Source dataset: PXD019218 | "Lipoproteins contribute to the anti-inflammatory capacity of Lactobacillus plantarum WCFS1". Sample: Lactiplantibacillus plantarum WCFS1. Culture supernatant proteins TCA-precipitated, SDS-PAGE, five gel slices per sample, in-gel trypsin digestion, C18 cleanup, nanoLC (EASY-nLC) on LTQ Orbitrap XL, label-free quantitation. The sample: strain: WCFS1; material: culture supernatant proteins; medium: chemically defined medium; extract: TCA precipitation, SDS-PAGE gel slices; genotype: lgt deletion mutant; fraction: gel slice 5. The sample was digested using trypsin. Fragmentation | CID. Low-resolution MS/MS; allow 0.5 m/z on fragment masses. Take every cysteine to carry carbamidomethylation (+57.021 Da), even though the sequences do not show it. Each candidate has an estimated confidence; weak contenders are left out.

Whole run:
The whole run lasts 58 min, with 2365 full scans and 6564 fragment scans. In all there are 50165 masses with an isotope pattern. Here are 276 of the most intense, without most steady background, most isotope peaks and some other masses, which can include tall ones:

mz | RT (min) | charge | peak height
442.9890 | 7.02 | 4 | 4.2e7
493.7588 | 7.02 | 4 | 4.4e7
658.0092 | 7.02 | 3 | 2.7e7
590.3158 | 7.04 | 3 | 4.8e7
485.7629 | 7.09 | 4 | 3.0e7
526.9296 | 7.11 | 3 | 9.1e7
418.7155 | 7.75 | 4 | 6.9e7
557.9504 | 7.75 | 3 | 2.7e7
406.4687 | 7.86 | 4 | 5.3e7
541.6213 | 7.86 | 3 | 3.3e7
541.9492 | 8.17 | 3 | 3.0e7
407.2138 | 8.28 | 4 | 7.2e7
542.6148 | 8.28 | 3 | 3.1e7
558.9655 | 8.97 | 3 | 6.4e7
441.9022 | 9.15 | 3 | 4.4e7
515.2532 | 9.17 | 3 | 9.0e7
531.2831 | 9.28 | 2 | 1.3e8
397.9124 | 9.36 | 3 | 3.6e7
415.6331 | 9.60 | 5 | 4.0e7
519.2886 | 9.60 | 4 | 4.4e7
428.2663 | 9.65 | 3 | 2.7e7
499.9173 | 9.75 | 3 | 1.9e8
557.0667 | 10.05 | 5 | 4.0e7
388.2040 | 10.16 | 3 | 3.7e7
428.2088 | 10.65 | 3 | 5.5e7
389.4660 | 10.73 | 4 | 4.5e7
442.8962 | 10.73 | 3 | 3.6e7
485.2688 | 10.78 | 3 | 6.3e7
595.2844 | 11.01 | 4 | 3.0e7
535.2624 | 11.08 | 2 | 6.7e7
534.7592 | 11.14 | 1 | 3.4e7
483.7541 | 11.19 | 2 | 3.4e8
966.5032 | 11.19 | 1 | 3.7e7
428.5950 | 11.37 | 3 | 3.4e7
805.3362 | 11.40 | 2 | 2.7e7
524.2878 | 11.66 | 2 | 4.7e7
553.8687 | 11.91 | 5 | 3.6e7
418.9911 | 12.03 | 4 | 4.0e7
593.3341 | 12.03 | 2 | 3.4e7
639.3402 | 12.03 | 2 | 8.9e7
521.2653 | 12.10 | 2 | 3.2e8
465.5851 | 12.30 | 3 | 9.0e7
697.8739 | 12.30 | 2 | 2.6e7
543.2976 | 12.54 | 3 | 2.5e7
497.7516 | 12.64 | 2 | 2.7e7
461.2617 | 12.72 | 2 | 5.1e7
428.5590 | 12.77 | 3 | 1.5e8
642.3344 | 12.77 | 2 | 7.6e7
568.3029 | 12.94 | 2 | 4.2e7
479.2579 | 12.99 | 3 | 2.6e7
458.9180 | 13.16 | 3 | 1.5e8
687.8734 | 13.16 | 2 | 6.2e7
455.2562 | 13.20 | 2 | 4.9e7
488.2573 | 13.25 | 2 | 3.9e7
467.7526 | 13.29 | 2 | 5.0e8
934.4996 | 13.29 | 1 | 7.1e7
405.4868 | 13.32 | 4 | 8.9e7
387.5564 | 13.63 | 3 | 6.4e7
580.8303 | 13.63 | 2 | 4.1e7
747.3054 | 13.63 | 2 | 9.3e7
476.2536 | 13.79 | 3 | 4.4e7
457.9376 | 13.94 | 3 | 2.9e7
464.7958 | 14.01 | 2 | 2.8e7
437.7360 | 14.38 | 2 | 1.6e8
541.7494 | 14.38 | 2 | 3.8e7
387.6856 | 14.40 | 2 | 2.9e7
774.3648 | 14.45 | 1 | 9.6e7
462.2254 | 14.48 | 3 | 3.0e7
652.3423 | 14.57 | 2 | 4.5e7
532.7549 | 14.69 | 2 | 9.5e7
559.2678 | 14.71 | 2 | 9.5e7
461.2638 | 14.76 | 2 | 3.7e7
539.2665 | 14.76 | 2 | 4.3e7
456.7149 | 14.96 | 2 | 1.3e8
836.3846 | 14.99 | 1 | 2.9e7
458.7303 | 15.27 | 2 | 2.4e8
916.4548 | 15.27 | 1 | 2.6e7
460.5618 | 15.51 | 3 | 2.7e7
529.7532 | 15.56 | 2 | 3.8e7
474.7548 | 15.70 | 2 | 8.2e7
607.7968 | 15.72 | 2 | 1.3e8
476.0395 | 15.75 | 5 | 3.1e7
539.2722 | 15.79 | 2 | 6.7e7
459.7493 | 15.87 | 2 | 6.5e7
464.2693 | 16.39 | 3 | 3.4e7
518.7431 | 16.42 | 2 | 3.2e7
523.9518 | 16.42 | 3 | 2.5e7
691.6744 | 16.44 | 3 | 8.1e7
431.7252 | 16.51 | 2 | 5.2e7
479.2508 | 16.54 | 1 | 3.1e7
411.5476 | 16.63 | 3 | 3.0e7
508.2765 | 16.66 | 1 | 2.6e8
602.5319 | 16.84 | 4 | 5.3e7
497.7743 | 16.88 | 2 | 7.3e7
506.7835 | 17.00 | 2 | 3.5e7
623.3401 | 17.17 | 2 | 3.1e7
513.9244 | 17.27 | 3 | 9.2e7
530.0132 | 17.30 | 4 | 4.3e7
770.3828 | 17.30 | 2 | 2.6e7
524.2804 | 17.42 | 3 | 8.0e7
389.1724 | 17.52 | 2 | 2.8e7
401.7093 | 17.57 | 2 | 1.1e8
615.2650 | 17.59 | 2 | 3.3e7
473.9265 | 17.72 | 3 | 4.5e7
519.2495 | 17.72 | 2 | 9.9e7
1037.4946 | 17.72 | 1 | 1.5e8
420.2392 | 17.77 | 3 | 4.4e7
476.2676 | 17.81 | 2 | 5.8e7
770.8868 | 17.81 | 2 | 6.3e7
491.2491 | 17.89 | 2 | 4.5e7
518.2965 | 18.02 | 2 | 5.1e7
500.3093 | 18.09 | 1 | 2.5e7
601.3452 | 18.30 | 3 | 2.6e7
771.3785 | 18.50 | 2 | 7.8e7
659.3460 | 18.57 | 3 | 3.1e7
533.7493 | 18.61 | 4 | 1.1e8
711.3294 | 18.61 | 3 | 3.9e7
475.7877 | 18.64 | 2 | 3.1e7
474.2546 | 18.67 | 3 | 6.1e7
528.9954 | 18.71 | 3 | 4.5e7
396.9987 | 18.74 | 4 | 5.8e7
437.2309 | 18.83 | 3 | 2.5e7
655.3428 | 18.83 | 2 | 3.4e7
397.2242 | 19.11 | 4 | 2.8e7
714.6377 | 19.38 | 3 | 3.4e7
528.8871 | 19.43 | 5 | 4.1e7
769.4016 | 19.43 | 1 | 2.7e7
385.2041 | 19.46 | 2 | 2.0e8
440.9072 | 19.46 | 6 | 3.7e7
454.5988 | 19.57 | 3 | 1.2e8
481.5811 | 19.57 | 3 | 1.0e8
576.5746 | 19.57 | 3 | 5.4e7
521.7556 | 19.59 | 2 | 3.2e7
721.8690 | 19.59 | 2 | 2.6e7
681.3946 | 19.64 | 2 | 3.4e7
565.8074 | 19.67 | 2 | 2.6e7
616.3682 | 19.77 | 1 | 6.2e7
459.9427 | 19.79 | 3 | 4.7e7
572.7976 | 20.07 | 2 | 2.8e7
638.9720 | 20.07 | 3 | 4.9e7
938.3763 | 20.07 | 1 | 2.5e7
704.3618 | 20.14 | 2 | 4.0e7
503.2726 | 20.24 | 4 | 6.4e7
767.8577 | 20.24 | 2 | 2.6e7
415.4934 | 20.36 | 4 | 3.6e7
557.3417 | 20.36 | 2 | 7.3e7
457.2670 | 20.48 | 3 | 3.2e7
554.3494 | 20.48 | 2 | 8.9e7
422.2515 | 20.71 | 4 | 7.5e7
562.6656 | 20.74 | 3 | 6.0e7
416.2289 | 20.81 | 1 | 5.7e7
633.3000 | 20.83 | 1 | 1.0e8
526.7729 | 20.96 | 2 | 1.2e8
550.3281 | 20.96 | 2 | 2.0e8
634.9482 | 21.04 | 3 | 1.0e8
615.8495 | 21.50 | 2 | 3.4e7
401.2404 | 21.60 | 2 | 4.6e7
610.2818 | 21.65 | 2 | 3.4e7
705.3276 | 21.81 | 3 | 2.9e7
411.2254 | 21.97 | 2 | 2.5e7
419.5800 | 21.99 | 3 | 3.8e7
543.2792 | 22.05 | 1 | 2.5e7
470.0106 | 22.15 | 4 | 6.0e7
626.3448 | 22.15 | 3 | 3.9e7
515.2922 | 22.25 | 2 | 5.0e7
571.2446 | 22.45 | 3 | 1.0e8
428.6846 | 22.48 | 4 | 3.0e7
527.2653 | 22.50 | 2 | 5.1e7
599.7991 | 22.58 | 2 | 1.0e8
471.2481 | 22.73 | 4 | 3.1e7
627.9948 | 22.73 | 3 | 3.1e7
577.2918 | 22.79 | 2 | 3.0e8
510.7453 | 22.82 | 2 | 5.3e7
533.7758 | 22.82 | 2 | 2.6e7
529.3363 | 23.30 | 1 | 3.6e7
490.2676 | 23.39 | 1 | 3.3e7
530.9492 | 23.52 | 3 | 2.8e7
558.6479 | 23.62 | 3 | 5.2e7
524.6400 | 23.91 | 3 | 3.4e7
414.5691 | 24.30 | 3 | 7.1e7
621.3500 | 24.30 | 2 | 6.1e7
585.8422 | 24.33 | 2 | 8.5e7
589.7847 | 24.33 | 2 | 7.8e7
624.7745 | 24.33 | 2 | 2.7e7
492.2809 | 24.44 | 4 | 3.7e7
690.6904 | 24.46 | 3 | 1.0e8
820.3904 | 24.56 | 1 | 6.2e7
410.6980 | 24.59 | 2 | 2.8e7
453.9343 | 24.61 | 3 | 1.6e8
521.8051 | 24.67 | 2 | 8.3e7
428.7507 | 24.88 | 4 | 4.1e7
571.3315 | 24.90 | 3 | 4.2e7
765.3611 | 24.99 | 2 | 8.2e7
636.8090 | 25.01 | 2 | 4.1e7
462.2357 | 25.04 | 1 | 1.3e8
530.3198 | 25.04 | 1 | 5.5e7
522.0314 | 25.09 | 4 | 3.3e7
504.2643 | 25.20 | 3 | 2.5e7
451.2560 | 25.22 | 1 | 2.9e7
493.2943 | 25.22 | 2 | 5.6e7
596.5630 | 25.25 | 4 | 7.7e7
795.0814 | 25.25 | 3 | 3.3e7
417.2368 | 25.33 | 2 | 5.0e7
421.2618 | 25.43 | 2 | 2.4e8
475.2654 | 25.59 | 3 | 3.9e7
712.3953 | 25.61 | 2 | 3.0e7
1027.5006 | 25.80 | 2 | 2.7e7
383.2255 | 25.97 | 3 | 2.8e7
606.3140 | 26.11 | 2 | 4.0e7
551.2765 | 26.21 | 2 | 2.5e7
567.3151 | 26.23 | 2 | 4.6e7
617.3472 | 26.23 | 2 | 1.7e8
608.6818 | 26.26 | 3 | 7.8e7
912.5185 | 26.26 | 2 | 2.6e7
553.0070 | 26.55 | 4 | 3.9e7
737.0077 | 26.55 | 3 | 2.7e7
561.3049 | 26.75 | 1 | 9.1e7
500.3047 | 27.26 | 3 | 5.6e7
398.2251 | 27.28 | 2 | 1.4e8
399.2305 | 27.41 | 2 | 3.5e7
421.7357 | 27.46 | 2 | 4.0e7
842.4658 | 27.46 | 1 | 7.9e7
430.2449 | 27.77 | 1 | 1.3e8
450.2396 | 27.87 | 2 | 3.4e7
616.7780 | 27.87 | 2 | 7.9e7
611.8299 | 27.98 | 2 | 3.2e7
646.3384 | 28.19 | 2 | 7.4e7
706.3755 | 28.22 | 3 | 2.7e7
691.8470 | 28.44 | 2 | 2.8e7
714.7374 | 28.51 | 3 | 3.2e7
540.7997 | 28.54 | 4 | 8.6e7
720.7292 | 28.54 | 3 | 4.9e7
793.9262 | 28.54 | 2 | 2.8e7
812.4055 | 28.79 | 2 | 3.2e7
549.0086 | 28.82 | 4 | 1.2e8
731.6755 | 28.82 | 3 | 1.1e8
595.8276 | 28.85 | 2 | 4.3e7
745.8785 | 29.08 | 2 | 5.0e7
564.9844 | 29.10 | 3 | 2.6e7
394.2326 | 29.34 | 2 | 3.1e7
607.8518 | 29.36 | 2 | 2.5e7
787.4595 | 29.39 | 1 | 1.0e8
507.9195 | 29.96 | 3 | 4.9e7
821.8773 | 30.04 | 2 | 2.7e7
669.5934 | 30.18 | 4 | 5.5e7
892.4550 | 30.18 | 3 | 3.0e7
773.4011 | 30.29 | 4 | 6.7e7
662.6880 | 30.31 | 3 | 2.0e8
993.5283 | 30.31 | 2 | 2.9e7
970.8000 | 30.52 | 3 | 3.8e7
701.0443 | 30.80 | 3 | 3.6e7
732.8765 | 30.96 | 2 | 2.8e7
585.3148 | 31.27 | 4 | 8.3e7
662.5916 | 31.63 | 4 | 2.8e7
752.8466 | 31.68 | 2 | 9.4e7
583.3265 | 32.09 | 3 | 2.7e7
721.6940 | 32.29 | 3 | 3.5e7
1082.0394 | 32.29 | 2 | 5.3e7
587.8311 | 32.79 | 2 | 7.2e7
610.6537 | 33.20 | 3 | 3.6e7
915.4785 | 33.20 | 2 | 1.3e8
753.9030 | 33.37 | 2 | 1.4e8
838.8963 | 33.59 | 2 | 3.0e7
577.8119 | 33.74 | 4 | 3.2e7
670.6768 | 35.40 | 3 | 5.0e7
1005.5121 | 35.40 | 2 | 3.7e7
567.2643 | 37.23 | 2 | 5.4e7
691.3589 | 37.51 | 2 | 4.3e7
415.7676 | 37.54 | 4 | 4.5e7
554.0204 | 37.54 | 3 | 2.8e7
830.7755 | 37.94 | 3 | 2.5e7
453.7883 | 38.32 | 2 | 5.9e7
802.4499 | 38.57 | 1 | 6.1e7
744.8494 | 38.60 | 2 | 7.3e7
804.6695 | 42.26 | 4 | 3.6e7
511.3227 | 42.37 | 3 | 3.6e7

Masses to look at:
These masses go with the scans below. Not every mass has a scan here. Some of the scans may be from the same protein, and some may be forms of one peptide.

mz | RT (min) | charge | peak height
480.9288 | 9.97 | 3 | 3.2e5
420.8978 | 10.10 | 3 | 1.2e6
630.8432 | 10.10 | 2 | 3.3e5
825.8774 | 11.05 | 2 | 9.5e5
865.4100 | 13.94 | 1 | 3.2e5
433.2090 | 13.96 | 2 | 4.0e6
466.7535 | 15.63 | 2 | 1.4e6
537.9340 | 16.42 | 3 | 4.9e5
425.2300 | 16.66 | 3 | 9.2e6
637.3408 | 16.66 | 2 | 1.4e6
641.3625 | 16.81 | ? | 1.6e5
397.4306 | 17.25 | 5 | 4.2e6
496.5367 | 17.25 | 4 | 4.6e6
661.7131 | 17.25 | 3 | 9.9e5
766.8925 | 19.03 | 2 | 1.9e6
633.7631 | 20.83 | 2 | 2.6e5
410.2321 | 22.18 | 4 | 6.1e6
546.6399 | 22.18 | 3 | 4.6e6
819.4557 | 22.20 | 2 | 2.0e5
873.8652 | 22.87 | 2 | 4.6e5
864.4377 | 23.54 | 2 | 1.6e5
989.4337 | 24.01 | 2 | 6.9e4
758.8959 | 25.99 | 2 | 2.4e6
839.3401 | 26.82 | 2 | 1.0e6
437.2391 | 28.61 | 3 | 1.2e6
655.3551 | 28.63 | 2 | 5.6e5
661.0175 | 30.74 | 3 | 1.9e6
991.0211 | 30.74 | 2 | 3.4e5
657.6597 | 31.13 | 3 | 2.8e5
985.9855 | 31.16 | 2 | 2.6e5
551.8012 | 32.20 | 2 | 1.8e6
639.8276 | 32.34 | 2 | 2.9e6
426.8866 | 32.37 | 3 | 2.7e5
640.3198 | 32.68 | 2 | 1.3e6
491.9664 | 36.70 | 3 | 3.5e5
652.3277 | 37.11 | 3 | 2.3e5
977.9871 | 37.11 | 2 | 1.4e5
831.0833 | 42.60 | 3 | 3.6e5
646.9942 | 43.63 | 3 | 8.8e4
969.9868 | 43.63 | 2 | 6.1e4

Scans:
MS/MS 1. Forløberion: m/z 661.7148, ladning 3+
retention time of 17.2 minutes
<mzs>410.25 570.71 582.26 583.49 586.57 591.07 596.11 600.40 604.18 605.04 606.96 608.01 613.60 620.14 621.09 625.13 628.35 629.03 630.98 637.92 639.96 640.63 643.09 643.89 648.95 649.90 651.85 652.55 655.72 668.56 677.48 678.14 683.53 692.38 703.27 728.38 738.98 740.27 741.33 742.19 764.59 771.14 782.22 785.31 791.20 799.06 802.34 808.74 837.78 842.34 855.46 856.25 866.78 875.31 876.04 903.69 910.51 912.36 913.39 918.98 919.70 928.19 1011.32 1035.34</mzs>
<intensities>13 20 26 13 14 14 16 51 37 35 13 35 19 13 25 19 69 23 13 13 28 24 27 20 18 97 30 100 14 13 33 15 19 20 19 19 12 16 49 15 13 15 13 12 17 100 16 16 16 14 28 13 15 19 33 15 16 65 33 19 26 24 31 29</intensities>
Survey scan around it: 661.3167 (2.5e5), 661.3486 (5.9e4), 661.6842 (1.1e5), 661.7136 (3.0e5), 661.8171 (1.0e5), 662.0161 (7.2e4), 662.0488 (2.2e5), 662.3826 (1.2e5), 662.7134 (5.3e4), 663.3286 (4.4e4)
Peak assignments: 582.26 (y6-H2O), 600.40 (y6), 628.35 (b13++), 655.72 (parent-H2O+++), 677.48 (y14++), 692.38 (b14++), 728.38 (y7), 741.33 (y15++ or b15++), 799.06 (y16++), 855.46 (y17++), 875.31 (b18++), 918.98 (b19++), 928.19 (b9)
First choice: GSEIDKINAAAGKKPVAVSK, 99%
From: FAD:protein FMN transferase (apbE1, F9UMN9)

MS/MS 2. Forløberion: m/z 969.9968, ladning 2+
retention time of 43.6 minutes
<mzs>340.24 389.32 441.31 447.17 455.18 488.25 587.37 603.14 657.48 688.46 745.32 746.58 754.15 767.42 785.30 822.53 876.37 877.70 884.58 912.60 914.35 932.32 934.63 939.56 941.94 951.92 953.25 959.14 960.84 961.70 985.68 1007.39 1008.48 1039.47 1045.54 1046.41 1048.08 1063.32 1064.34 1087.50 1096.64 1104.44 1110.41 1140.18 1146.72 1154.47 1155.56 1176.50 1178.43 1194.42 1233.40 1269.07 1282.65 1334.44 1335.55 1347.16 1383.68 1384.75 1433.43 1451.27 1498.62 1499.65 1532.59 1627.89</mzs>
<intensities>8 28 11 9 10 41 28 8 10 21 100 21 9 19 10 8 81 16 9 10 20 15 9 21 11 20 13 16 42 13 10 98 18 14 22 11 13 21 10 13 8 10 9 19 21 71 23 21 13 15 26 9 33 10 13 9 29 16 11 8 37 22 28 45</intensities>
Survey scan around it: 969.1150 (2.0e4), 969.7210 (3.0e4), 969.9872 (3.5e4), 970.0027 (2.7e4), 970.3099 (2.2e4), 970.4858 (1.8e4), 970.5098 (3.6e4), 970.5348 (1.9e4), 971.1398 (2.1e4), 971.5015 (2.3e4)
Peak assignments: 389.32 (y3), 441.31 (b4), 488.25 (y4), 587.37 (y5), 657.48 (b6), 688.46 (y6), 745.32 (y7), 767.42 (b7-H2O), 785.30 (b7), 876.37 (y8), 914.35 (b8-H2O), 932.32 (b8), 960.84 (parent-H2O++), 1007.39 (y9), 1008.48 (y9 13C), 1045.54 (b9-H2O), 1063.32 (b9), 1064.34 (b9 13C), 1154.47 (y10), 1155.56 (y10 13C), 1176.50 (b10-H2O), 1194.42 (b10), 1233.40 (b11-H2O), 1282.65 (y11), 1334.44 (b12-H2O), 1335.55 (b12-NH3), 1383.68 (y12), 1384.75 (y12 13C), 1498.62 (y13), 1499.65 (y13 13C), 1532.59 (b14-H2O), 1627.89 (y14)
First choice: TPIEDTQFMMGTVVTLR, 99%
From: FAD:protein FMN transferase (apbE1, F9UMN9)

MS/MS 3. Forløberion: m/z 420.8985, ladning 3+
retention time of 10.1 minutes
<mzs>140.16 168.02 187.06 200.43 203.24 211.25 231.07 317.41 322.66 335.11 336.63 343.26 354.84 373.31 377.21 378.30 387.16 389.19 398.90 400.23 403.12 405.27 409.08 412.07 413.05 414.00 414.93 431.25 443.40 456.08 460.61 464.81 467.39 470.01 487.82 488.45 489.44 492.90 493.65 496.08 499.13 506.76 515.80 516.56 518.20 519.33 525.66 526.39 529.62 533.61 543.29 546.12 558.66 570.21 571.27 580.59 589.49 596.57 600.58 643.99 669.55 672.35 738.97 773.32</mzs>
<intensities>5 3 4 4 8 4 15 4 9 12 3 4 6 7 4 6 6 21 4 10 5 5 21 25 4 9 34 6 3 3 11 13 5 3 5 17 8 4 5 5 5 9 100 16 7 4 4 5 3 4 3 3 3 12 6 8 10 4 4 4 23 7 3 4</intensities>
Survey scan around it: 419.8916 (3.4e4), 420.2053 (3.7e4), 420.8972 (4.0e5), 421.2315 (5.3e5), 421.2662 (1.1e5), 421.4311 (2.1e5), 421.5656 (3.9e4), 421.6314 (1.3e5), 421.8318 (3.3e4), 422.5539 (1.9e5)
Peak assignments: 231.07 (b2), 336.63 (b6++), 389.19 (y3), 414.93 (parent-H2O+++), 506.76 (y9-H2O++), 515.80 (y9++), 580.59 (y10++), 672.35 (b6), 773.32 (b7)
First choice: TEAKEITVNQK, 85%
From: FAD:protein FMN transferase (apbE1, F9UMN9)

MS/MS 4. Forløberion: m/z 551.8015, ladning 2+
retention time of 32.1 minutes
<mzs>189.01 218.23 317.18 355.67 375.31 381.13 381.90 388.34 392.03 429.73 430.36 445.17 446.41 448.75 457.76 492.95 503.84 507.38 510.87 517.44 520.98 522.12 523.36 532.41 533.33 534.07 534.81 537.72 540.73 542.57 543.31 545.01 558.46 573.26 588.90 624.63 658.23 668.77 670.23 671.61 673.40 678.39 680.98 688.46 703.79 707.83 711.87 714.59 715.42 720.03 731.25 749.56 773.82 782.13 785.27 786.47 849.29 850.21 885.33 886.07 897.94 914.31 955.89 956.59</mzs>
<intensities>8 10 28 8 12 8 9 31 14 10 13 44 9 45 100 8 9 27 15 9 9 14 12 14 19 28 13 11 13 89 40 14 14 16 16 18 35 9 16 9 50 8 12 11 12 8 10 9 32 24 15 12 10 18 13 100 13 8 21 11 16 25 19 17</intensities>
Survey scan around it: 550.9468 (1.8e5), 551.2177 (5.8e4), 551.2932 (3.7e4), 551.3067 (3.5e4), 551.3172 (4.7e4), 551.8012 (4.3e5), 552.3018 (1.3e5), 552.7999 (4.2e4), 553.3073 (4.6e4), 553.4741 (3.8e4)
Peak assignments: 189.01 (b2), 218.23 (y2), 317.18 (b3), 388.34 (y4), 430.36 (b4), 445.17 (y5), 457.76 (y9++), 542.57 (parent-H2O++), 558.46 (y6), 658.23 (b6), 673.40 (y7), 715.42 (b7), 786.47 (y8), 885.33 (b9), 956.59 (b10)
First choice: GMQLDLGGIAK, 99%
From: FAD:protein FMN transferase (apbE1, F9UMN9)

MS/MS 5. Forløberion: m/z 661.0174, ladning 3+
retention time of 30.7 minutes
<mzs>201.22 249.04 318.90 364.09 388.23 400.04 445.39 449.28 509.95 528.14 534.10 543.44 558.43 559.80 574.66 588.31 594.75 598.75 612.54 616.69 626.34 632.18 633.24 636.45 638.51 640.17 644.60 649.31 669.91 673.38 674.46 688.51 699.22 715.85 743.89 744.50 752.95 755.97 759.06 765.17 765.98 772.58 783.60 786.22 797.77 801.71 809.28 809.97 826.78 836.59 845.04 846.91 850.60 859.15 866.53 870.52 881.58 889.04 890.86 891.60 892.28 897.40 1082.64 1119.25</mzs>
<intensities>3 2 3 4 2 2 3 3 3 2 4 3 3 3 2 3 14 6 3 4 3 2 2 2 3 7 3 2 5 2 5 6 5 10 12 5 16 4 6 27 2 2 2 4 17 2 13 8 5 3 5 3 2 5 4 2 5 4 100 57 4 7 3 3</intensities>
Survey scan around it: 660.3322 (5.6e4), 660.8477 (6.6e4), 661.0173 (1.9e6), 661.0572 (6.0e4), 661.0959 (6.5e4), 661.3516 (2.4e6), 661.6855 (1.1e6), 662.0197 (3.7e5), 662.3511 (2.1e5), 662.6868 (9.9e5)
Against scan 4, this peptide measures about 878.44 Da heavier. Recurring here: that scan's y4, y5, y6 and y7.
Peak assignments: 364.09 (b3), 388.23 (y4), 445.39 (y5), 558.43 (y6), 559.80 (y11++), 594.75 (y16+++), 673.38 (y7), 688.51 (y13++), 743.89 (y14-H2O++), 752.95 (y14++), 797.77 (b14++), 809.28 (y15++), 890.86 (y16++)
First choice: TVYLEEKGM[Oxidation]QLDLGGIAK, 99%
From: FAD:protein FMN transferase (apbE1, F9UMN9)

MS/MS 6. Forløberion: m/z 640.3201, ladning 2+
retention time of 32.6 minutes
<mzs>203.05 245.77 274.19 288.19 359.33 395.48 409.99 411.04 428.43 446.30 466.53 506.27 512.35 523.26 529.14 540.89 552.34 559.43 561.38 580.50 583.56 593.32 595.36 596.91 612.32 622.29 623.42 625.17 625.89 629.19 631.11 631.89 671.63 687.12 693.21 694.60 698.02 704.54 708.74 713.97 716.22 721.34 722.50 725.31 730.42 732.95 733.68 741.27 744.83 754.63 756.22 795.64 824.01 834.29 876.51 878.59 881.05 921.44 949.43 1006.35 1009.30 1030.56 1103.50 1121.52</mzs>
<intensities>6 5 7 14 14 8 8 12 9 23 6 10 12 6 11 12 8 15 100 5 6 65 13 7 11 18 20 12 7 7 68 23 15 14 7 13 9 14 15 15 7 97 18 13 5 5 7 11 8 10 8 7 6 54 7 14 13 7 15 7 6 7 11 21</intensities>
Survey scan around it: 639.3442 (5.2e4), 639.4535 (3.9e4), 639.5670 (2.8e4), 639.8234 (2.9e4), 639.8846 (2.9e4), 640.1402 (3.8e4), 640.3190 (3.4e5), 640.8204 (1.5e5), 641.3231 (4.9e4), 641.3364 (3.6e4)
Peak assignments: 274.19 (b3), 359.33 (y3), 446.30 (b5), 506.27 (y4), 561.38 (y10++), 593.32 (y5), 596.91 (y11++), 631.11 (parent-H2O++), 687.12 (b7), 721.34 (y6), 722.50 (y6 13C), 756.22 (b8-H2O), 834.29 (y7), 921.44 (b9), 949.43 (y8), 1103.50 (y10-H2O), 1121.52 (y10)
First choice: SAN[Deamidated]GDIQSFLAR, 99%
From: Lipoprotein, pheromone (lp_1146, F9UMU7)

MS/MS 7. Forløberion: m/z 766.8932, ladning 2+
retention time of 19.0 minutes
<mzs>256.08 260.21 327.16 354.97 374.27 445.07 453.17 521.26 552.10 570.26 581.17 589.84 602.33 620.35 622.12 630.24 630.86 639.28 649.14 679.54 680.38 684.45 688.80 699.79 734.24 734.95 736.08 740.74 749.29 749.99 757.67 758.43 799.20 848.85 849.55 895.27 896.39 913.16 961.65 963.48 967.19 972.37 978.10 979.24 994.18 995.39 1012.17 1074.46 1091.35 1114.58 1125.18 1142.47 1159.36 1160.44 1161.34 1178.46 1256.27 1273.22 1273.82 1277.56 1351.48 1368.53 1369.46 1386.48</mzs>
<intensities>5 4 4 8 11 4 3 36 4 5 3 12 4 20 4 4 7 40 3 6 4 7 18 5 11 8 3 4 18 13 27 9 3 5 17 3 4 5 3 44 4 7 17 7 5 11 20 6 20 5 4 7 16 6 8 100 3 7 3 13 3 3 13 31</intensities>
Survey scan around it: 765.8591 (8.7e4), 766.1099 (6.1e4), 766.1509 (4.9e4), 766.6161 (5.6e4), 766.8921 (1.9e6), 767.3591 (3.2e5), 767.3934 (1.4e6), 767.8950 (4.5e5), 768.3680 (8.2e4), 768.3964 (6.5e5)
Peak assignments: 256.08 (b3), 260.21 (y2), 327.16 (a4), 354.97 (b4), 374.27 (y3), 521.26 (y4), 552.10 (b6-H2O), 570.26 (b6), 589.84 (y10++), 602.33 (y5-H2O), 620.35 (y5), 639.28 (y11++), 684.45 (b7), 688.80 (y12++), 734.24 (y6), 757.67 (parent-H2O++), 799.20 (b8), 849.55 (y7), 895.27 (b9-H2O), 896.39 (b9-NH3), 963.48 (y8), 995.39 (b10-NH3), 1074.46 (y9-NH3), 1091.35 (y9), 1142.47 (b11-NH3), 1159.36 (b11), 1161.34 (y10-NH3), 1178.46 (y10), 1277.56 (y11), 1368.53 (b13-H2O), 1369.46 (b13-NH3), 1386.48 (b13)
First choice: GVVVSQNDNVM[Oxidation]NLK, 99%
From: Lipoprotein, pheromone (lp_1146, F9UMU7)

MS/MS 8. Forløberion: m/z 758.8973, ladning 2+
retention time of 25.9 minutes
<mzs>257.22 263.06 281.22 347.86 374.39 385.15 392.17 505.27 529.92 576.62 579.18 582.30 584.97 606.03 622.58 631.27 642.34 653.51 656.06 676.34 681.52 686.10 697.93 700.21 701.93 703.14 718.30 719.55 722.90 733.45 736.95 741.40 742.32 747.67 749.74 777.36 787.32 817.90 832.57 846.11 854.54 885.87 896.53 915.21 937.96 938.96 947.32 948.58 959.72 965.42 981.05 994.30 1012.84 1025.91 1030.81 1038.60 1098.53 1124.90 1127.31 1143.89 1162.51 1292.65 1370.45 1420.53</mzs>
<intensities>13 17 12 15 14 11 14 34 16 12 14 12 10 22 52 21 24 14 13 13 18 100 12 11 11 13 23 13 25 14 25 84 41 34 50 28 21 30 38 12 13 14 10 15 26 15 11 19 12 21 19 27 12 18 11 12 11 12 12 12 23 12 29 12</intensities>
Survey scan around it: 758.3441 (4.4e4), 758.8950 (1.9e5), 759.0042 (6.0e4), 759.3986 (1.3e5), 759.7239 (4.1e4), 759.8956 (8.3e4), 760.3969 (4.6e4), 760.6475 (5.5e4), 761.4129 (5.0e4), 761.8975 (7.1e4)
Compared with scan 7, the neutral mass is about 15.99 Da lighter. Recurring here: scan 7's y3. Moved by the same mass: scan 7's b13 to 1370.45, y4 to 505.27, y6 to 718.30, y8 to 947.32, y10 to 1162.51.
Peak assignments: 374.39 (y3), 505.27 (y4), 631.27 (y11++), 718.30 (y6), 749.74 (parent-H2O++), 947.32 (y8), 994.30 (b10-H2O), 1162.51 (y10), 1370.45 (b13)
First choice: GVVVSQNDNVMNLK, 99%
From: Lipoprotein, pheromone (lp_1146, F9UMU7)

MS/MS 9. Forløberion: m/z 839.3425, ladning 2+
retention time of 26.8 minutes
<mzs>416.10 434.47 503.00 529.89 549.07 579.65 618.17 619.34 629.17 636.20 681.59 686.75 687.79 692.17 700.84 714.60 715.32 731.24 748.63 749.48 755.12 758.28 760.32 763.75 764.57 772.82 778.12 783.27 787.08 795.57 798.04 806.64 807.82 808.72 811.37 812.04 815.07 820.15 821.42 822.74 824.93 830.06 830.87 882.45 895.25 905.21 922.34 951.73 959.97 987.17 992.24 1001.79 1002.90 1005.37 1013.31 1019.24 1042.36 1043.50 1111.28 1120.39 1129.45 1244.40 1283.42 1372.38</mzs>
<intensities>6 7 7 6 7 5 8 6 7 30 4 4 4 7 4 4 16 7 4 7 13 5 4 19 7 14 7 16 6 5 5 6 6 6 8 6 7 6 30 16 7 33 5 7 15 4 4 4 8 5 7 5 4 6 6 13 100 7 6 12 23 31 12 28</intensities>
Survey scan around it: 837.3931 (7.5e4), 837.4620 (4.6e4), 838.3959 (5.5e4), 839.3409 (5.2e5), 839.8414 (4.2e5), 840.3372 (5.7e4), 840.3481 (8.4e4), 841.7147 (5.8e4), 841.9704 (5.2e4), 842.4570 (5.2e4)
Peak assignments: 416.10 (y4-H2O), 549.07 (y5), 618.17 (y6-H2O), 636.20 (y6), 763.75 (b14-H2O++), 772.82 (b14++), 778.12 (b7-H2O), 783.27 (y7), 830.06 (parent-H2O++), 895.25 (b8), 1019.24 (y9), 1042.36 (b9), 1043.50 (b9 13C), 1111.28 (b10-H2O), 1120.39 (y10), 1129.45 (b10), 1244.40 (b11), 1283.42 (y11), 1372.38 (b12)
First choice: GSSYYTHVFSDQGDD, 99%
From: Lipoprotein, pheromone (lp_1146, F9UMU7)

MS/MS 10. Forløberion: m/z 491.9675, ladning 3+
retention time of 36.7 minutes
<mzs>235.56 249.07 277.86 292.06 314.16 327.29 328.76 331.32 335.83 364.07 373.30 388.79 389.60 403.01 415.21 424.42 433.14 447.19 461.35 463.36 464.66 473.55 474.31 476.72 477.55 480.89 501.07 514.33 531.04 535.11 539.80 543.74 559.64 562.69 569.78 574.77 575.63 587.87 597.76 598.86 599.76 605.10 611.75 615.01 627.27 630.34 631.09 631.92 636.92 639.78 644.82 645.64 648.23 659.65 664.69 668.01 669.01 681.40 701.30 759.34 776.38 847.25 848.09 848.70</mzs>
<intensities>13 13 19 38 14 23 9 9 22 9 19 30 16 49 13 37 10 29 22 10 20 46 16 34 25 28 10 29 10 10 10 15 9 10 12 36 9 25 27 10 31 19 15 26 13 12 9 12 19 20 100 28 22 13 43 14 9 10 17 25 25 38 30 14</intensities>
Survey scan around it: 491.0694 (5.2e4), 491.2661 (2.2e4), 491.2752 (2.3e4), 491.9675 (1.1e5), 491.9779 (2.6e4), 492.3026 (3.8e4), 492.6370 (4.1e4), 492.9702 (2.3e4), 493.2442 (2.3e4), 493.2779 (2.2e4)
Peak assignments: 314.16 (b6++), 373.30 (y3), 388.79 (y7++), 415.21 (b4), 424.42 (y8++), 480.89 (y9++), 627.27 (b6), 644.82 (y12++), 648.23 (y5), 664.69 (b13++), 776.38 (y7), 847.25 (y8)
First choice: GKDNVLAGAFKLLK, 99%
From: FAD:protein FMN transferase (apbE1, F9UMN9)

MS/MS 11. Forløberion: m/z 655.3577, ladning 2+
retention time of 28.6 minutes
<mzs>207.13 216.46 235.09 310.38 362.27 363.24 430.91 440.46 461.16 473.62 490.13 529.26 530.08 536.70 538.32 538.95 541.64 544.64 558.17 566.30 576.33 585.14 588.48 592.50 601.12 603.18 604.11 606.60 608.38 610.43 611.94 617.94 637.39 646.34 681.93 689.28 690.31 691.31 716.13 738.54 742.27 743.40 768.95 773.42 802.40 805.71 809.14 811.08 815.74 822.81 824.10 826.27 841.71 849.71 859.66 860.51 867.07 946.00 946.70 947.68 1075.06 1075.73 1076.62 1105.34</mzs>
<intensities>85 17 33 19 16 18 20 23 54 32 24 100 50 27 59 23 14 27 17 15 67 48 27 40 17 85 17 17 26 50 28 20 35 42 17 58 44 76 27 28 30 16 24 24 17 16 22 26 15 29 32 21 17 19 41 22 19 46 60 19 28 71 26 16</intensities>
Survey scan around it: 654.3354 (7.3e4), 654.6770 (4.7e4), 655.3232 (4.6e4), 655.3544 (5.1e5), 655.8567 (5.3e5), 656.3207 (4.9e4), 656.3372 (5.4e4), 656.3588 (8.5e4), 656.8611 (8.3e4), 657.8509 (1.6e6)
Peak assignments: 207.13 (a2), 235.09 (b2), 362.27 (y3), 461.16 (y4), 490.13 (b5-H2O), 538.32 (y10++), 576.33 (y5), 611.94 (y11++), 646.34 (parent-H2O++), 689.28 (y6), 802.40 (y7), 859.66 (y8), 860.51 (y8 13C), 946.70 (y9), 947.68 (y9 13C), 1075.73 (y10), 1076.62 (y10 13C)
First choice: SFESGLLDVSKK, 99%
From: Lipoprotein, pheromone (lp_1146, F9UMU7)

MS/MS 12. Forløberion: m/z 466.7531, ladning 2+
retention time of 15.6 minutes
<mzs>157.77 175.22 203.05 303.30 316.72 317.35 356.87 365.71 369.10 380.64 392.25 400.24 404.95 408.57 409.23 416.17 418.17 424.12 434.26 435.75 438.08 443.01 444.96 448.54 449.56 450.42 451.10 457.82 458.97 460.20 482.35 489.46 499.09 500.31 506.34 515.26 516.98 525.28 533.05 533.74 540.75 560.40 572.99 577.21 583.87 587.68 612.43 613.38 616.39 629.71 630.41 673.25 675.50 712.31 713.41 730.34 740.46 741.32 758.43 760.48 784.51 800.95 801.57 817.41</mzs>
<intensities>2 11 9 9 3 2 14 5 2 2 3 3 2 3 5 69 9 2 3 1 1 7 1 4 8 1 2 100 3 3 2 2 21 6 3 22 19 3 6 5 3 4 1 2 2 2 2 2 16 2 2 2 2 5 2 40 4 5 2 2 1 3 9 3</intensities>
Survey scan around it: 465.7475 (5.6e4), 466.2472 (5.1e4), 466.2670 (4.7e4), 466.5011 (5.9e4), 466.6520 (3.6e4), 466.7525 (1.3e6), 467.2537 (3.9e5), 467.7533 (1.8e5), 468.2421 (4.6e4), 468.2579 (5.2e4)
Peak assignments: 175.22 (y1 or a2), 203.05 (b2), 303.30 (y2), 356.87 (y6-H2O++), 365.71 (y6++), 400.24 (b4-H2O), 416.17 (y3), 418.17 (b4), 457.82 (parent-H2O++), 499.09 (b5-H2O), 515.26 (y4), 516.98 (b5), 612.43 (b6-H2O), 616.39 (y5), 712.31 (y6-H2O), 730.34 (y6), 740.46 (b7-H2O), 741.32 (b7-NH3), 801.57 (y7)
First choice: MANTVLQR, 99%
From: Lipoprotein, pheromone (lp_1146, F9UMU7)

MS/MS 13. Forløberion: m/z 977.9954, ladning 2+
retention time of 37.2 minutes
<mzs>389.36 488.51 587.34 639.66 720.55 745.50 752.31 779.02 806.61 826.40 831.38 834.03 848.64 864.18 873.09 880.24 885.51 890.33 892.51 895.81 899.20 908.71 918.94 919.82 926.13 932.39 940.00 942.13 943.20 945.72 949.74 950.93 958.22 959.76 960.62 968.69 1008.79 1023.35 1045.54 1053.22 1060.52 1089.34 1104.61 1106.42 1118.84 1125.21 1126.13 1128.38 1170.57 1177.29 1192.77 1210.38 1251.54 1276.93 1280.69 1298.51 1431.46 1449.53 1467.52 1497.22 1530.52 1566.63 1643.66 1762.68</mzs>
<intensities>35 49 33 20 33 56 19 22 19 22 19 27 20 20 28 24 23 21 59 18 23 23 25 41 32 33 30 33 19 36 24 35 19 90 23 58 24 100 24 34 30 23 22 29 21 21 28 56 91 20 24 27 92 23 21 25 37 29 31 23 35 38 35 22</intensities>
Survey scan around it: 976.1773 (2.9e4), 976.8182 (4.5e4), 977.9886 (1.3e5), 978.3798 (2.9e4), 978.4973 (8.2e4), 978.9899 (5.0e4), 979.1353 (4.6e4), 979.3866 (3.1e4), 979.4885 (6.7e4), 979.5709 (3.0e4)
Compared with scan 2, the neutral mass is about 16.00 Da heavier. Shared peaks include that scan's b8, y3, y4, y5 and y7. Moved by the same mass: scan 2's b10 to 1210.38, y8 to 892.51, y9 to 1023.35, y10 to 1170.57, y11 to 1298.51.
Peak assignments: 389.36 (y3), 488.51 (y4), 587.34 (y5), 745.50 (y7), 892.51 (y8), 932.39 (b8), 968.69 (parent-H2O++), 1023.35 (y9), 1045.54 (b9-H2O), 1170.57 (y10), 1210.38 (b10), 1280.69 (y11-H2O), 1298.51 (y11), 1449.53 (b13-H2O), 1467.52 (b13), 1566.63 (b14), 1643.66 (y14), 1762.68 (b16-H2O)
First choice: TPIEDTQFMM[Oxidation]GTVVTLR, 98%
From: FAD:protein FMN transferase (apbE1, F9UMN9)

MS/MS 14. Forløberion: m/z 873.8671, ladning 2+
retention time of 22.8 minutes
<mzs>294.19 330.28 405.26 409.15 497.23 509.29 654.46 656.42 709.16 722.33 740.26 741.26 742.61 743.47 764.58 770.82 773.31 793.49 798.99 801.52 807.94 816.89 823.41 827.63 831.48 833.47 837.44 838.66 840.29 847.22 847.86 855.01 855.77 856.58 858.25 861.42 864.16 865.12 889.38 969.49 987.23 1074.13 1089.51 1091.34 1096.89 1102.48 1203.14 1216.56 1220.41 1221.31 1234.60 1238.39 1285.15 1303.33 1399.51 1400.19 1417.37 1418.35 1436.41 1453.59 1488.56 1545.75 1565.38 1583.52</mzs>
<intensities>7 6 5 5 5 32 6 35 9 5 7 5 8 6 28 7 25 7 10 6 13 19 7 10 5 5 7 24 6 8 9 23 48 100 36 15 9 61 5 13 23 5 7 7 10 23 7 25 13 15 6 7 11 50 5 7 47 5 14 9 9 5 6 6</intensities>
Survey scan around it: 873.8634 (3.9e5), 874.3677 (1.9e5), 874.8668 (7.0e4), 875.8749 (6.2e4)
Peak assignments: 294.19 (y2), 330.28 (b4), 405.26 (y3-NH3), 509.29 (y4), 656.42 (y5), 709.16 (y12++), 773.31 (y14++), 807.94 (y15-H2O++), 816.89 (y15++), 840.29 (y7-H2O), 858.25 (y7), 865.12 (parent-H2O++), 889.38 (b9), 969.49 (y8-H2O), 987.23 (y8), 1091.34 (b11), 1102.48 (y9), 1216.56 (y10), 1220.41 (b12-H2O), 1221.31 (b12-NH3), 1238.39 (b12), 1303.33 (y11), 1399.51 (y12-H2O), 1417.37 (y12), 1418.35 (y12 13C), 1436.41 (b14-NH3), 1453.59 (b14), 1488.56 (y13), 1545.75 (y14), 1583.52 (b15-NH3)
First choice: NSGANSNDESDFSQFK, 99%
From: Lipoprotein, pheromone (lp_1146, F9UMU7)

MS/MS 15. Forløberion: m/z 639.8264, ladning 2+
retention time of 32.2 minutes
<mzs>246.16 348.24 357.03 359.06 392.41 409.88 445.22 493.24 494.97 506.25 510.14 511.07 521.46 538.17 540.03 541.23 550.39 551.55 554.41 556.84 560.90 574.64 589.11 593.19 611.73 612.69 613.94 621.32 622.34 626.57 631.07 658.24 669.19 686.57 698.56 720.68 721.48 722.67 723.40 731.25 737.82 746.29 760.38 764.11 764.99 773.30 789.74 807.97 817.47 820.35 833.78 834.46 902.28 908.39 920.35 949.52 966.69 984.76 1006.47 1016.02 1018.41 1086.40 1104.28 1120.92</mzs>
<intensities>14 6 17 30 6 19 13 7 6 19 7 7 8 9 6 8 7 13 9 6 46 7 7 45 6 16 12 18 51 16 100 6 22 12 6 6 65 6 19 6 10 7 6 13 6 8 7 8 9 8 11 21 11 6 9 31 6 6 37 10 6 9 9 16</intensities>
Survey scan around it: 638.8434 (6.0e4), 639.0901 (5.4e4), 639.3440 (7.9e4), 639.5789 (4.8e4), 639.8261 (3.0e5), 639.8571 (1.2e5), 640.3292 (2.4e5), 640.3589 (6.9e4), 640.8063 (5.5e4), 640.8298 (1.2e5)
Against scan 6, the neutral mass is about 0.99 Da lighter. Shared peaks include that scan's y3, y4, y5, y6, y7, y8 and y10++.
Peak assignments: 246.16 (y2), 359.06 (y3), 445.22 (b5), 506.25 (y4), 541.23 (b6-NH3), 560.90 (y10++), 593.19 (y5), 631.07 (parent-H2O++), 658.24 (a7), 669.19 (b7-NH3), 721.48 (y6), 722.67 (y6 13C), 773.30 (b8), 817.47 (y7-NH3), 834.46 (y7), 902.28 (b9-H2O), 920.35 (b9), 949.52 (y8), 1006.47 (y9), 1086.40 (b11-H2O)
First choice: SANGDIQSFLAR, 99%
From: Lipoprotein, pheromone (lp_1146, F9UMU7)

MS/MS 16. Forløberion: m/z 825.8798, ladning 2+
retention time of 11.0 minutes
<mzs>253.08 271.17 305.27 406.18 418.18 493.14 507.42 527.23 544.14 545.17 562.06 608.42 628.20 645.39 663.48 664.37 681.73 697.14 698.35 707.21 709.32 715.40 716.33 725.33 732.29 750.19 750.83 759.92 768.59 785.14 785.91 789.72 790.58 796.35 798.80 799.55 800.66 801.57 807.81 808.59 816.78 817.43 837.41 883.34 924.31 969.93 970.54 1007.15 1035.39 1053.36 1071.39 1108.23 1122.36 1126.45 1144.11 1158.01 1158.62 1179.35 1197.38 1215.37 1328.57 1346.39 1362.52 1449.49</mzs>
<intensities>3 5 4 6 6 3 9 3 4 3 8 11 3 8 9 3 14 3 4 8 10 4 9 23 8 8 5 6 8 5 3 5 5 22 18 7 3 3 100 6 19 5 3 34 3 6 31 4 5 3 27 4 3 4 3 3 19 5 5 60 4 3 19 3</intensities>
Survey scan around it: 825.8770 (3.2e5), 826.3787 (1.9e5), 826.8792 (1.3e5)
Peak assignments: 271.17 (b3-H2O), 305.27 (y3), 406.18 (y4), 418.18 (b4-H2O), 493.14 (b5), 507.42 (y5), 608.42 (y6), 663.48 (b7-H2O), 681.73 (y14++), 709.32 (y7), 716.33 (y15-H2O++), 725.33 (y15++), 750.19 (b8-H2O), 796.35 (y8), 816.78 (parent-H2O++), 837.41 (b9-H2O), 883.34 (y9), 924.31 (b10-H2O), 970.54 (y10), 1071.39 (y11), 1126.45 (b12-H2O), 1158.62 (y12), 1215.37 (y13), 1328.57 (b14-H2O), 1346.39 (b14), 1362.52 (y14)
First choice: NSSFGSTSSSTTTTGTK, 99%
From: Lipoprotein, pheromone (lp_1146, F9UMU7)

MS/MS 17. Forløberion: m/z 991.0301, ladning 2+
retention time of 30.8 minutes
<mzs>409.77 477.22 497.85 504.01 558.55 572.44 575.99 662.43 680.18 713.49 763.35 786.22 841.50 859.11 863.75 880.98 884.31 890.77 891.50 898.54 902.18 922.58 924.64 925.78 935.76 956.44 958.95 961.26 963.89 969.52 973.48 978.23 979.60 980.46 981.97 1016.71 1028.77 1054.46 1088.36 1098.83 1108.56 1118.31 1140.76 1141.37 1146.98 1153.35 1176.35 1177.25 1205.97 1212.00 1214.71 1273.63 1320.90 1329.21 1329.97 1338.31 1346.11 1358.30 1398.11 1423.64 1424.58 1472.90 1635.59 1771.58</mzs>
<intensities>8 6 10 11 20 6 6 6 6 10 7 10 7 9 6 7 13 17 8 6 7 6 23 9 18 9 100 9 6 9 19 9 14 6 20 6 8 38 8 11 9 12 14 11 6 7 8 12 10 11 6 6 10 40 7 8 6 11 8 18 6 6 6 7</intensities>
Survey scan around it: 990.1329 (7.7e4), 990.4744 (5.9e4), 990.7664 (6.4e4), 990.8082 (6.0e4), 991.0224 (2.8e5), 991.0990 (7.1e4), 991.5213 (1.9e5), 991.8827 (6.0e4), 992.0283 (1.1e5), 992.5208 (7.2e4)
Peak assignments: 477.22 (b4), 786.22 (y8), 890.77 (y16++), 902.18 (b8-H2O), 981.97 (parent-H2O++), 1118.31 (y11), 1177.25 (b10-H2O), 1423.64 (b12), 1424.58 (b12 13C)
First choice: TVYLEEKGM[Oxidation]QLDLGGIAK, 90%
From: FAD:protein FMN transferase (apbE1, F9UMN9)

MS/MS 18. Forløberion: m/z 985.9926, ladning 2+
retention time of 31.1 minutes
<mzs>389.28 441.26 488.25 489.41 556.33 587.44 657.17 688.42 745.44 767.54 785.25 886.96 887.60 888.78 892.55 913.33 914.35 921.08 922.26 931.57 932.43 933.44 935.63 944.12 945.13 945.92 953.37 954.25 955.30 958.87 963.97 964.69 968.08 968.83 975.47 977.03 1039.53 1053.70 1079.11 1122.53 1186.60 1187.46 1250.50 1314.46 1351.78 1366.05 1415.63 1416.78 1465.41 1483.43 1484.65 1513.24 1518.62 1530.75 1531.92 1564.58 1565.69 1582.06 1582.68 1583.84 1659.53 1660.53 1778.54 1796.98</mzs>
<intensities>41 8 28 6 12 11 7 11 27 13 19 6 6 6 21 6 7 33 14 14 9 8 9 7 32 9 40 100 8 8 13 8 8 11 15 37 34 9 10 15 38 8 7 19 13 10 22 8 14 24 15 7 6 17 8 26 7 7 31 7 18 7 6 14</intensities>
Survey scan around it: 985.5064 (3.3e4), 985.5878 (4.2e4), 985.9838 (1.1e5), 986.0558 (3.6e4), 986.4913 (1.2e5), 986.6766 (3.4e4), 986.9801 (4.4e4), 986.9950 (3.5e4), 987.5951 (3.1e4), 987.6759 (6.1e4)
Against scan 13, the neutral mass is about 15.99 Da heavier. Recurring here: scan 13's b8, y3, y4, y5, y7 and y8. Moved by the same mass: that scan's b14 to 1582.68, y9 to 1039.53, y10 to 1186.60.
Peak assignments: 389.28 (y3), 441.26 (b4), 488.25 (y4), 489.41 (y4 13C), 556.33 (b5), 587.44 (y5), 657.17 (b6), 688.42 (y6), 745.44 (y7), 785.25 (b7), 886.96 (y15++), 892.55 (y8), 914.35 (b8-H2O), 932.43 (b8), 935.63 (y16++), 977.03 (parent-H2O++), 1039.53 (y9), 1186.60 (y10), 1187.46 (y10 13C), 1415.63 (y12), 1416.78 (y12 13C), 1530.75 (y13), 1531.92 (y13 13C), 1582.68 (b14), 1583.84 (b14 13C)
First choice: TPIEDTQFM[Oxidation]M[Oxidation]GTVVTLR, 99%
From: FAD:protein FMN transferase (apbE1, F9UMN9)

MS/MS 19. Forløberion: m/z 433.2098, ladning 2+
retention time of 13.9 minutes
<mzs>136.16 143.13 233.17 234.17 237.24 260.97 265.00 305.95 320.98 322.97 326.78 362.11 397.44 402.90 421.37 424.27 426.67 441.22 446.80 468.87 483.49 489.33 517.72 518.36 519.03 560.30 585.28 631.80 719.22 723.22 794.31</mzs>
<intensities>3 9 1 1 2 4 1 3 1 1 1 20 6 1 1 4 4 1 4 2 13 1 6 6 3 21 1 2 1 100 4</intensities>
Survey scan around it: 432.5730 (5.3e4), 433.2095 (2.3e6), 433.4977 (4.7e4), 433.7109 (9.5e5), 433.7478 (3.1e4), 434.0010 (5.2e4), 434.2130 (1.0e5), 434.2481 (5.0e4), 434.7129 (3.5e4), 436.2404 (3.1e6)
Peak assignments: 136.16 (imm Y), 143.13 (b2), 305.95 (b3), 362.11 (y5++), 424.27 (parent-H2O++), 560.30 (y4), 723.22 (y5), 794.31 (y6)
First choice: AAYYYSK, 99%
From: FAD:protein FMN transferase (apbE1, F9UMN9)

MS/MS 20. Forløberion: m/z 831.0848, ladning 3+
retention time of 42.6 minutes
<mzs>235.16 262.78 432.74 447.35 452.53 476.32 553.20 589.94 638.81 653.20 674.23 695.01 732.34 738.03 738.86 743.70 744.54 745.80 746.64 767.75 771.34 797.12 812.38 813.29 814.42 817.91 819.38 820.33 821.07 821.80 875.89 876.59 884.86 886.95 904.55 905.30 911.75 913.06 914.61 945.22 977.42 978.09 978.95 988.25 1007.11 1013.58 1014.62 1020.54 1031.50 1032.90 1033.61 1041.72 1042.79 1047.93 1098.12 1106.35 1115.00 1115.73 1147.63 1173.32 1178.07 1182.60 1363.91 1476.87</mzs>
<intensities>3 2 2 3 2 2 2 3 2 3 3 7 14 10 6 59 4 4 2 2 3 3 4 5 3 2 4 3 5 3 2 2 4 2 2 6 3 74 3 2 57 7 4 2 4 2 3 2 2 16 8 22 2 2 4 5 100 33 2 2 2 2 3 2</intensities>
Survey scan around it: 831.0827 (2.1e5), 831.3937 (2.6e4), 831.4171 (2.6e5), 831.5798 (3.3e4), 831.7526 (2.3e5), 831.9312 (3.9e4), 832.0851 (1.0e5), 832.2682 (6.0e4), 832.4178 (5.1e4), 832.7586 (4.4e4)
Peak assignments: 235.16 (a2), 638.81 (y11++), 738.03 (y19-H2O+++ or y19-NH3+++), 743.70 (y19+++), 745.80 (b13++), 913.06 (y16++), 977.42 (y17++), 1032.90 (y18-H2O++ or y18-NH3++), 1041.72 (y18++), 1115.00 (y19++), 1476.87 (y13)
First choice: YVFQEGQYLSSSTVENWLGRK, 99%
From: Lipoprotein, pheromone (lp_1146, F9UMU7)

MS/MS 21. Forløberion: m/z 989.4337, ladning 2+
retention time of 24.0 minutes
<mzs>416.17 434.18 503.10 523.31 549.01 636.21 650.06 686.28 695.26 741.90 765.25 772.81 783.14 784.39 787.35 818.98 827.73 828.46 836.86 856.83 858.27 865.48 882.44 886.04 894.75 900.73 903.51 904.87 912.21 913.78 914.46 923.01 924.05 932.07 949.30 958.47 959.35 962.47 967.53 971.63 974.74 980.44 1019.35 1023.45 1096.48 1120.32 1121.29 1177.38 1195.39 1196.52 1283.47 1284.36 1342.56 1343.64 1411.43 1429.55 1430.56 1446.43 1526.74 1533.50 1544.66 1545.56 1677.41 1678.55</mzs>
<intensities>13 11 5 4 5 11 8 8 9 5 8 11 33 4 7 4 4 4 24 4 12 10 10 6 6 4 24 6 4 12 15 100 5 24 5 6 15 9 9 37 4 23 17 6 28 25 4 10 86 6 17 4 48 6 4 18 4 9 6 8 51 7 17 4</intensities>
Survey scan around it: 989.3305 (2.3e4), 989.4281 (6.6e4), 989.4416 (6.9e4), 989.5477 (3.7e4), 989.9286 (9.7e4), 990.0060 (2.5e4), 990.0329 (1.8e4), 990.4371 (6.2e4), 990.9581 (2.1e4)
Compared with scan 9, this peptide measures about 300.18 Da heavier. Recurring here: that scan's y5, y6, y7, y9, y10 and y11. Moved by the same mass, divided by the ion's charge: that scan's b8 to 1195.39 (b11 here), b9 to 1342.56 (b12 here), b10 to 1429.55 (b13 here), b11 to 1544.66 (b14 here), b14++ to 923.01 (b17++ here).
Peak assignments: 434.18 (y4), 549.01 (y5), 636.21 (y6), 695.26 (b7), 765.25 (y7-H2O), 772.81 (b14++), 783.14 (y7), 836.86 (b15++), 858.27 (b8), 865.48 (b16++), 882.44 (y8), 903.51 (y16++), 923.01 (b17++), 959.35 (b9), 980.44 (parent-H2O++), 1019.35 (y9), 1096.48 (b10), 1120.32 (y10), 1121.29 (y10 13C), 1195.39 (b11), 1196.52 (b11 13C), 1283.47 (y11), 1284.36 (y11 13C), 1342.56 (b12), 1343.64 (b12 13C), 1429.55 (b13), 1430.56 (b13 13C), 1446.43 (y12), 1526.74 (b14-H2O), 1533.50 (y13), 1544.66 (b14), 1545.56 (b14 13C)
First choice: TAKGSSYYTHVFSDQGDD, 99%
From: Lipoprotein, pheromone (lp_1146, F9UMU7)

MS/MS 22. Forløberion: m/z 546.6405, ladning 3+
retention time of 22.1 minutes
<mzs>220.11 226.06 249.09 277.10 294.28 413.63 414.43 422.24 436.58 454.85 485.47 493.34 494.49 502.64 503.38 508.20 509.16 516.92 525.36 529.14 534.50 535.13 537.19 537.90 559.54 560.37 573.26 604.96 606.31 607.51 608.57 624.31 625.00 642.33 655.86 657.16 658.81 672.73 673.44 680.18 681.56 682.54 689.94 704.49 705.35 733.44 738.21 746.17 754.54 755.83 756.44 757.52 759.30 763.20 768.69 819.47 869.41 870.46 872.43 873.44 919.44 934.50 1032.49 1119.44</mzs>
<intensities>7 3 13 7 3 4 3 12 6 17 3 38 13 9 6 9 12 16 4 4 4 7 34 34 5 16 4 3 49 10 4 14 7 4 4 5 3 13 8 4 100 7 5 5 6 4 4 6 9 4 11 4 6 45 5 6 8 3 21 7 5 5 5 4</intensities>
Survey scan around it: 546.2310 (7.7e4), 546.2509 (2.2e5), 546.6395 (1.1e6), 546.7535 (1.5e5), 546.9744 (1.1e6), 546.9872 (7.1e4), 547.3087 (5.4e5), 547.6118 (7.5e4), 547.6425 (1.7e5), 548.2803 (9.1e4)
Peak assignments: 249.09 (a2), 294.28 (y2), 422.24 (y4), 454.85 (y13+++), 493.34 (y5), 494.49 (y5 13C), 508.20 (b9-H2O++ or b9-NH3++), 509.16 (y14+++), 516.92 (b9++), 560.37 (y11++), 606.31 (y6), 607.51 (y6 13C), 624.31 (y12++), 672.73 (b13++ or y13-H2O++), 681.56 (y13++), 704.49 (b6), 705.35 (y7), 763.20 (y14++), 934.50 (y9), 1032.49 (b9)
First choice: IYNKGKDNVLAGAFK, 99%
From: FAD:protein FMN transferase (apbE1, F9UMN9)

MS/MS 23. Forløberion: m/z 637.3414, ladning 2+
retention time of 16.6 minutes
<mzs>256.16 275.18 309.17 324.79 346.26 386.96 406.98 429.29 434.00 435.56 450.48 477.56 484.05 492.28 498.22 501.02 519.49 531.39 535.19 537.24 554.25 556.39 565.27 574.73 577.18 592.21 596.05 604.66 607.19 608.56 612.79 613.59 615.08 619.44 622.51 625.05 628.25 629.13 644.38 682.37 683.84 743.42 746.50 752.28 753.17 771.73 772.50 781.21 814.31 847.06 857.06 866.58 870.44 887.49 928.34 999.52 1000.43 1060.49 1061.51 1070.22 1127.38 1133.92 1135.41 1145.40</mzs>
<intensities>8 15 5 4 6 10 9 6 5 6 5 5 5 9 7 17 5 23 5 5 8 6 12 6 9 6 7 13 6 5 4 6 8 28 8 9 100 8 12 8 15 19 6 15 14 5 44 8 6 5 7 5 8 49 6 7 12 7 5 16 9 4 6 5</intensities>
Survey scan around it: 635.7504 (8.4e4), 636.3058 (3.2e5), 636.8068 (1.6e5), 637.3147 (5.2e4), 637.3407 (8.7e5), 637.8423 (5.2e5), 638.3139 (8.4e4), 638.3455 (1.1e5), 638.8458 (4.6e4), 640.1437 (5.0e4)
Peak assignments: 256.16 (b3-H2O), 275.18 (y3), 346.26 (y4), 386.96 (y8++ or b4), 501.02 (y10++), 531.39 (y6), 565.27 (y11++), 628.25 (parent-H2O++), 644.38 (y7), 743.42 (b7), 772.50 (y8), 870.44 (y9-NH3), 887.49 (y9), 928.34 (b9), 999.52 (b10), 1000.43 (y10), 1127.38 (b12)
First choice: GSEIDKINAAAGK, 99%
From: FAD:protein FMN transferase (apbE1, F9UMN9)

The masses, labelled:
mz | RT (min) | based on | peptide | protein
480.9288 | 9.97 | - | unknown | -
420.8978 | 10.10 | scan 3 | TEAKEITVNQK | apbE1
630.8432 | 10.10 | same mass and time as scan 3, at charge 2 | TEAKEITVNQK | apbE1
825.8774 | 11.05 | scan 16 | NSSFGSTSSSTTTTGTK | Lipoprotein, pheromone (F9UMU7)
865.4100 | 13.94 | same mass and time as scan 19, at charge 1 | AAYYYSK | apbE1
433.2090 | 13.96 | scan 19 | AAYYYSK | apbE1
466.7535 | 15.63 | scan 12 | MANTVLQR | Lipoprotein, pheromone (F9UMU7)
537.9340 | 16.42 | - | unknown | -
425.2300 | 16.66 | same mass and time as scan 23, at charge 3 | GSEIDKINAAAGK | apbE1
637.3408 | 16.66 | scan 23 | GSEIDKINAAAGK | apbE1
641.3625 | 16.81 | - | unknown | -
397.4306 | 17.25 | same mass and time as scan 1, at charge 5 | GSEIDKINAAAGKKPVAVSK | apbE1
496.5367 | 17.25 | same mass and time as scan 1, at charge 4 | GSEIDKINAAAGKKPVAVSK | apbE1
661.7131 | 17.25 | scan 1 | GSEIDKINAAAGKKPVAVSK | apbE1
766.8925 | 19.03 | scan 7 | GVVVSQNDNVM[Oxidation]NLK | Lipoprotein, pheromone (F9UMU7)
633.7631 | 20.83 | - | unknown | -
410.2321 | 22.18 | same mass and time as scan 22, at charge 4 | IYNKGKDNVLAGAFK | apbE1
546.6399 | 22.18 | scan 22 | IYNKGKDNVLAGAFK | apbE1
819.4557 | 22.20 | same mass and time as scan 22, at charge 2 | IYNKGKDNVLAGAFK | apbE1
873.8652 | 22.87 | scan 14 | NSGANSNDESDFSQFK | Lipoprotein, pheromone (F9UMU7)
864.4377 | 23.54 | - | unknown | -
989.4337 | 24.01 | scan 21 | TAKGSSYYTHVFSDQGDD | Lipoprotein, pheromone (F9UMU7)
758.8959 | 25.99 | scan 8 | GVVVSQNDNVMNLK | Lipoprotein, pheromone (F9UMU7)
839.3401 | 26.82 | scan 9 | GSSYYTHVFSDQGDD | Lipoprotein, pheromone (F9UMU7)
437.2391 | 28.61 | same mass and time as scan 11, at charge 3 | SFESGLLDVSKK | Lipoprotein, pheromone (F9UMU7)
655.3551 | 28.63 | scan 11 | SFESGLLDVSKK | Lipoprotein, pheromone (F9UMU7)
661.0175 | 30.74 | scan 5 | TVYLEEKGM[Oxidation]QLDLGGIAK | apbE1
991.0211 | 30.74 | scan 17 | TVYLEEKGM[Oxidation]QLDLGGIAK | apbE1
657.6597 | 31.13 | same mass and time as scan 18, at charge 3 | TPIEDTQFM[Oxidation]M[Oxidation]GTVVTLR | apbE1
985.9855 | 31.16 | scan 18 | TPIEDTQFM[Oxidation]M[Oxidation]GTVVTLR | apbE1
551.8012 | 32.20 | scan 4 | GMQLDLGGIAK | apbE1
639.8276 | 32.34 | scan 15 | SANGDIQSFLAR | Lipoprotein, pheromone (F9UMU7)
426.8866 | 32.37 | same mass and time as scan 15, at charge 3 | SANGDIQSFLAR | Lipoprotein, pheromone (F9UMU7)
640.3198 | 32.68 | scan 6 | SAN[Deamidated]GDIQSFLAR | Lipoprotein, pheromone (F9UMU7)
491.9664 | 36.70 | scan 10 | GKDNVLAGAFKLLK | apbE1
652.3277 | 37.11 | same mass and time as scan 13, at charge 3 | TPIEDTQFMM[Oxidation]GTVVTLR | apbE1
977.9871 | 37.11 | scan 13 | TPIEDTQFMM[Oxidation]GTVVTLR | apbE1
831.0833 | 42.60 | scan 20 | YVFQEGQYLSSSTVENWLGRK | Lipoprotein, pheromone (F9UMU7)
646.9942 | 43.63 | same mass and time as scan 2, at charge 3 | TPIEDTQFMMGTVVTLR | apbE1
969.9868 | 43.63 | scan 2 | TPIEDTQFMMGTVVTLR | apbE1

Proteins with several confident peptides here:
- Scans 1, 2, 3, 4, 5, 10, 13, 17, 18, 19, 22 and 23: 9 peptides of FAD:protein FMN transferase (apbE1, F9UMN9). These scans cover residues 71-136, 144-150 and 202-219 of its 397 residues.
- Scans 6, 7, 8, 9, 11, 12, 14, 15, 16, 20 and 21: 9 peptides of Lipoprotein, pheromone (lp_1146, F9UMU7). These scans cover residues 27-43, 72-97, 104-124, 208-215, 279-294 and 362-391 of its 391 residues.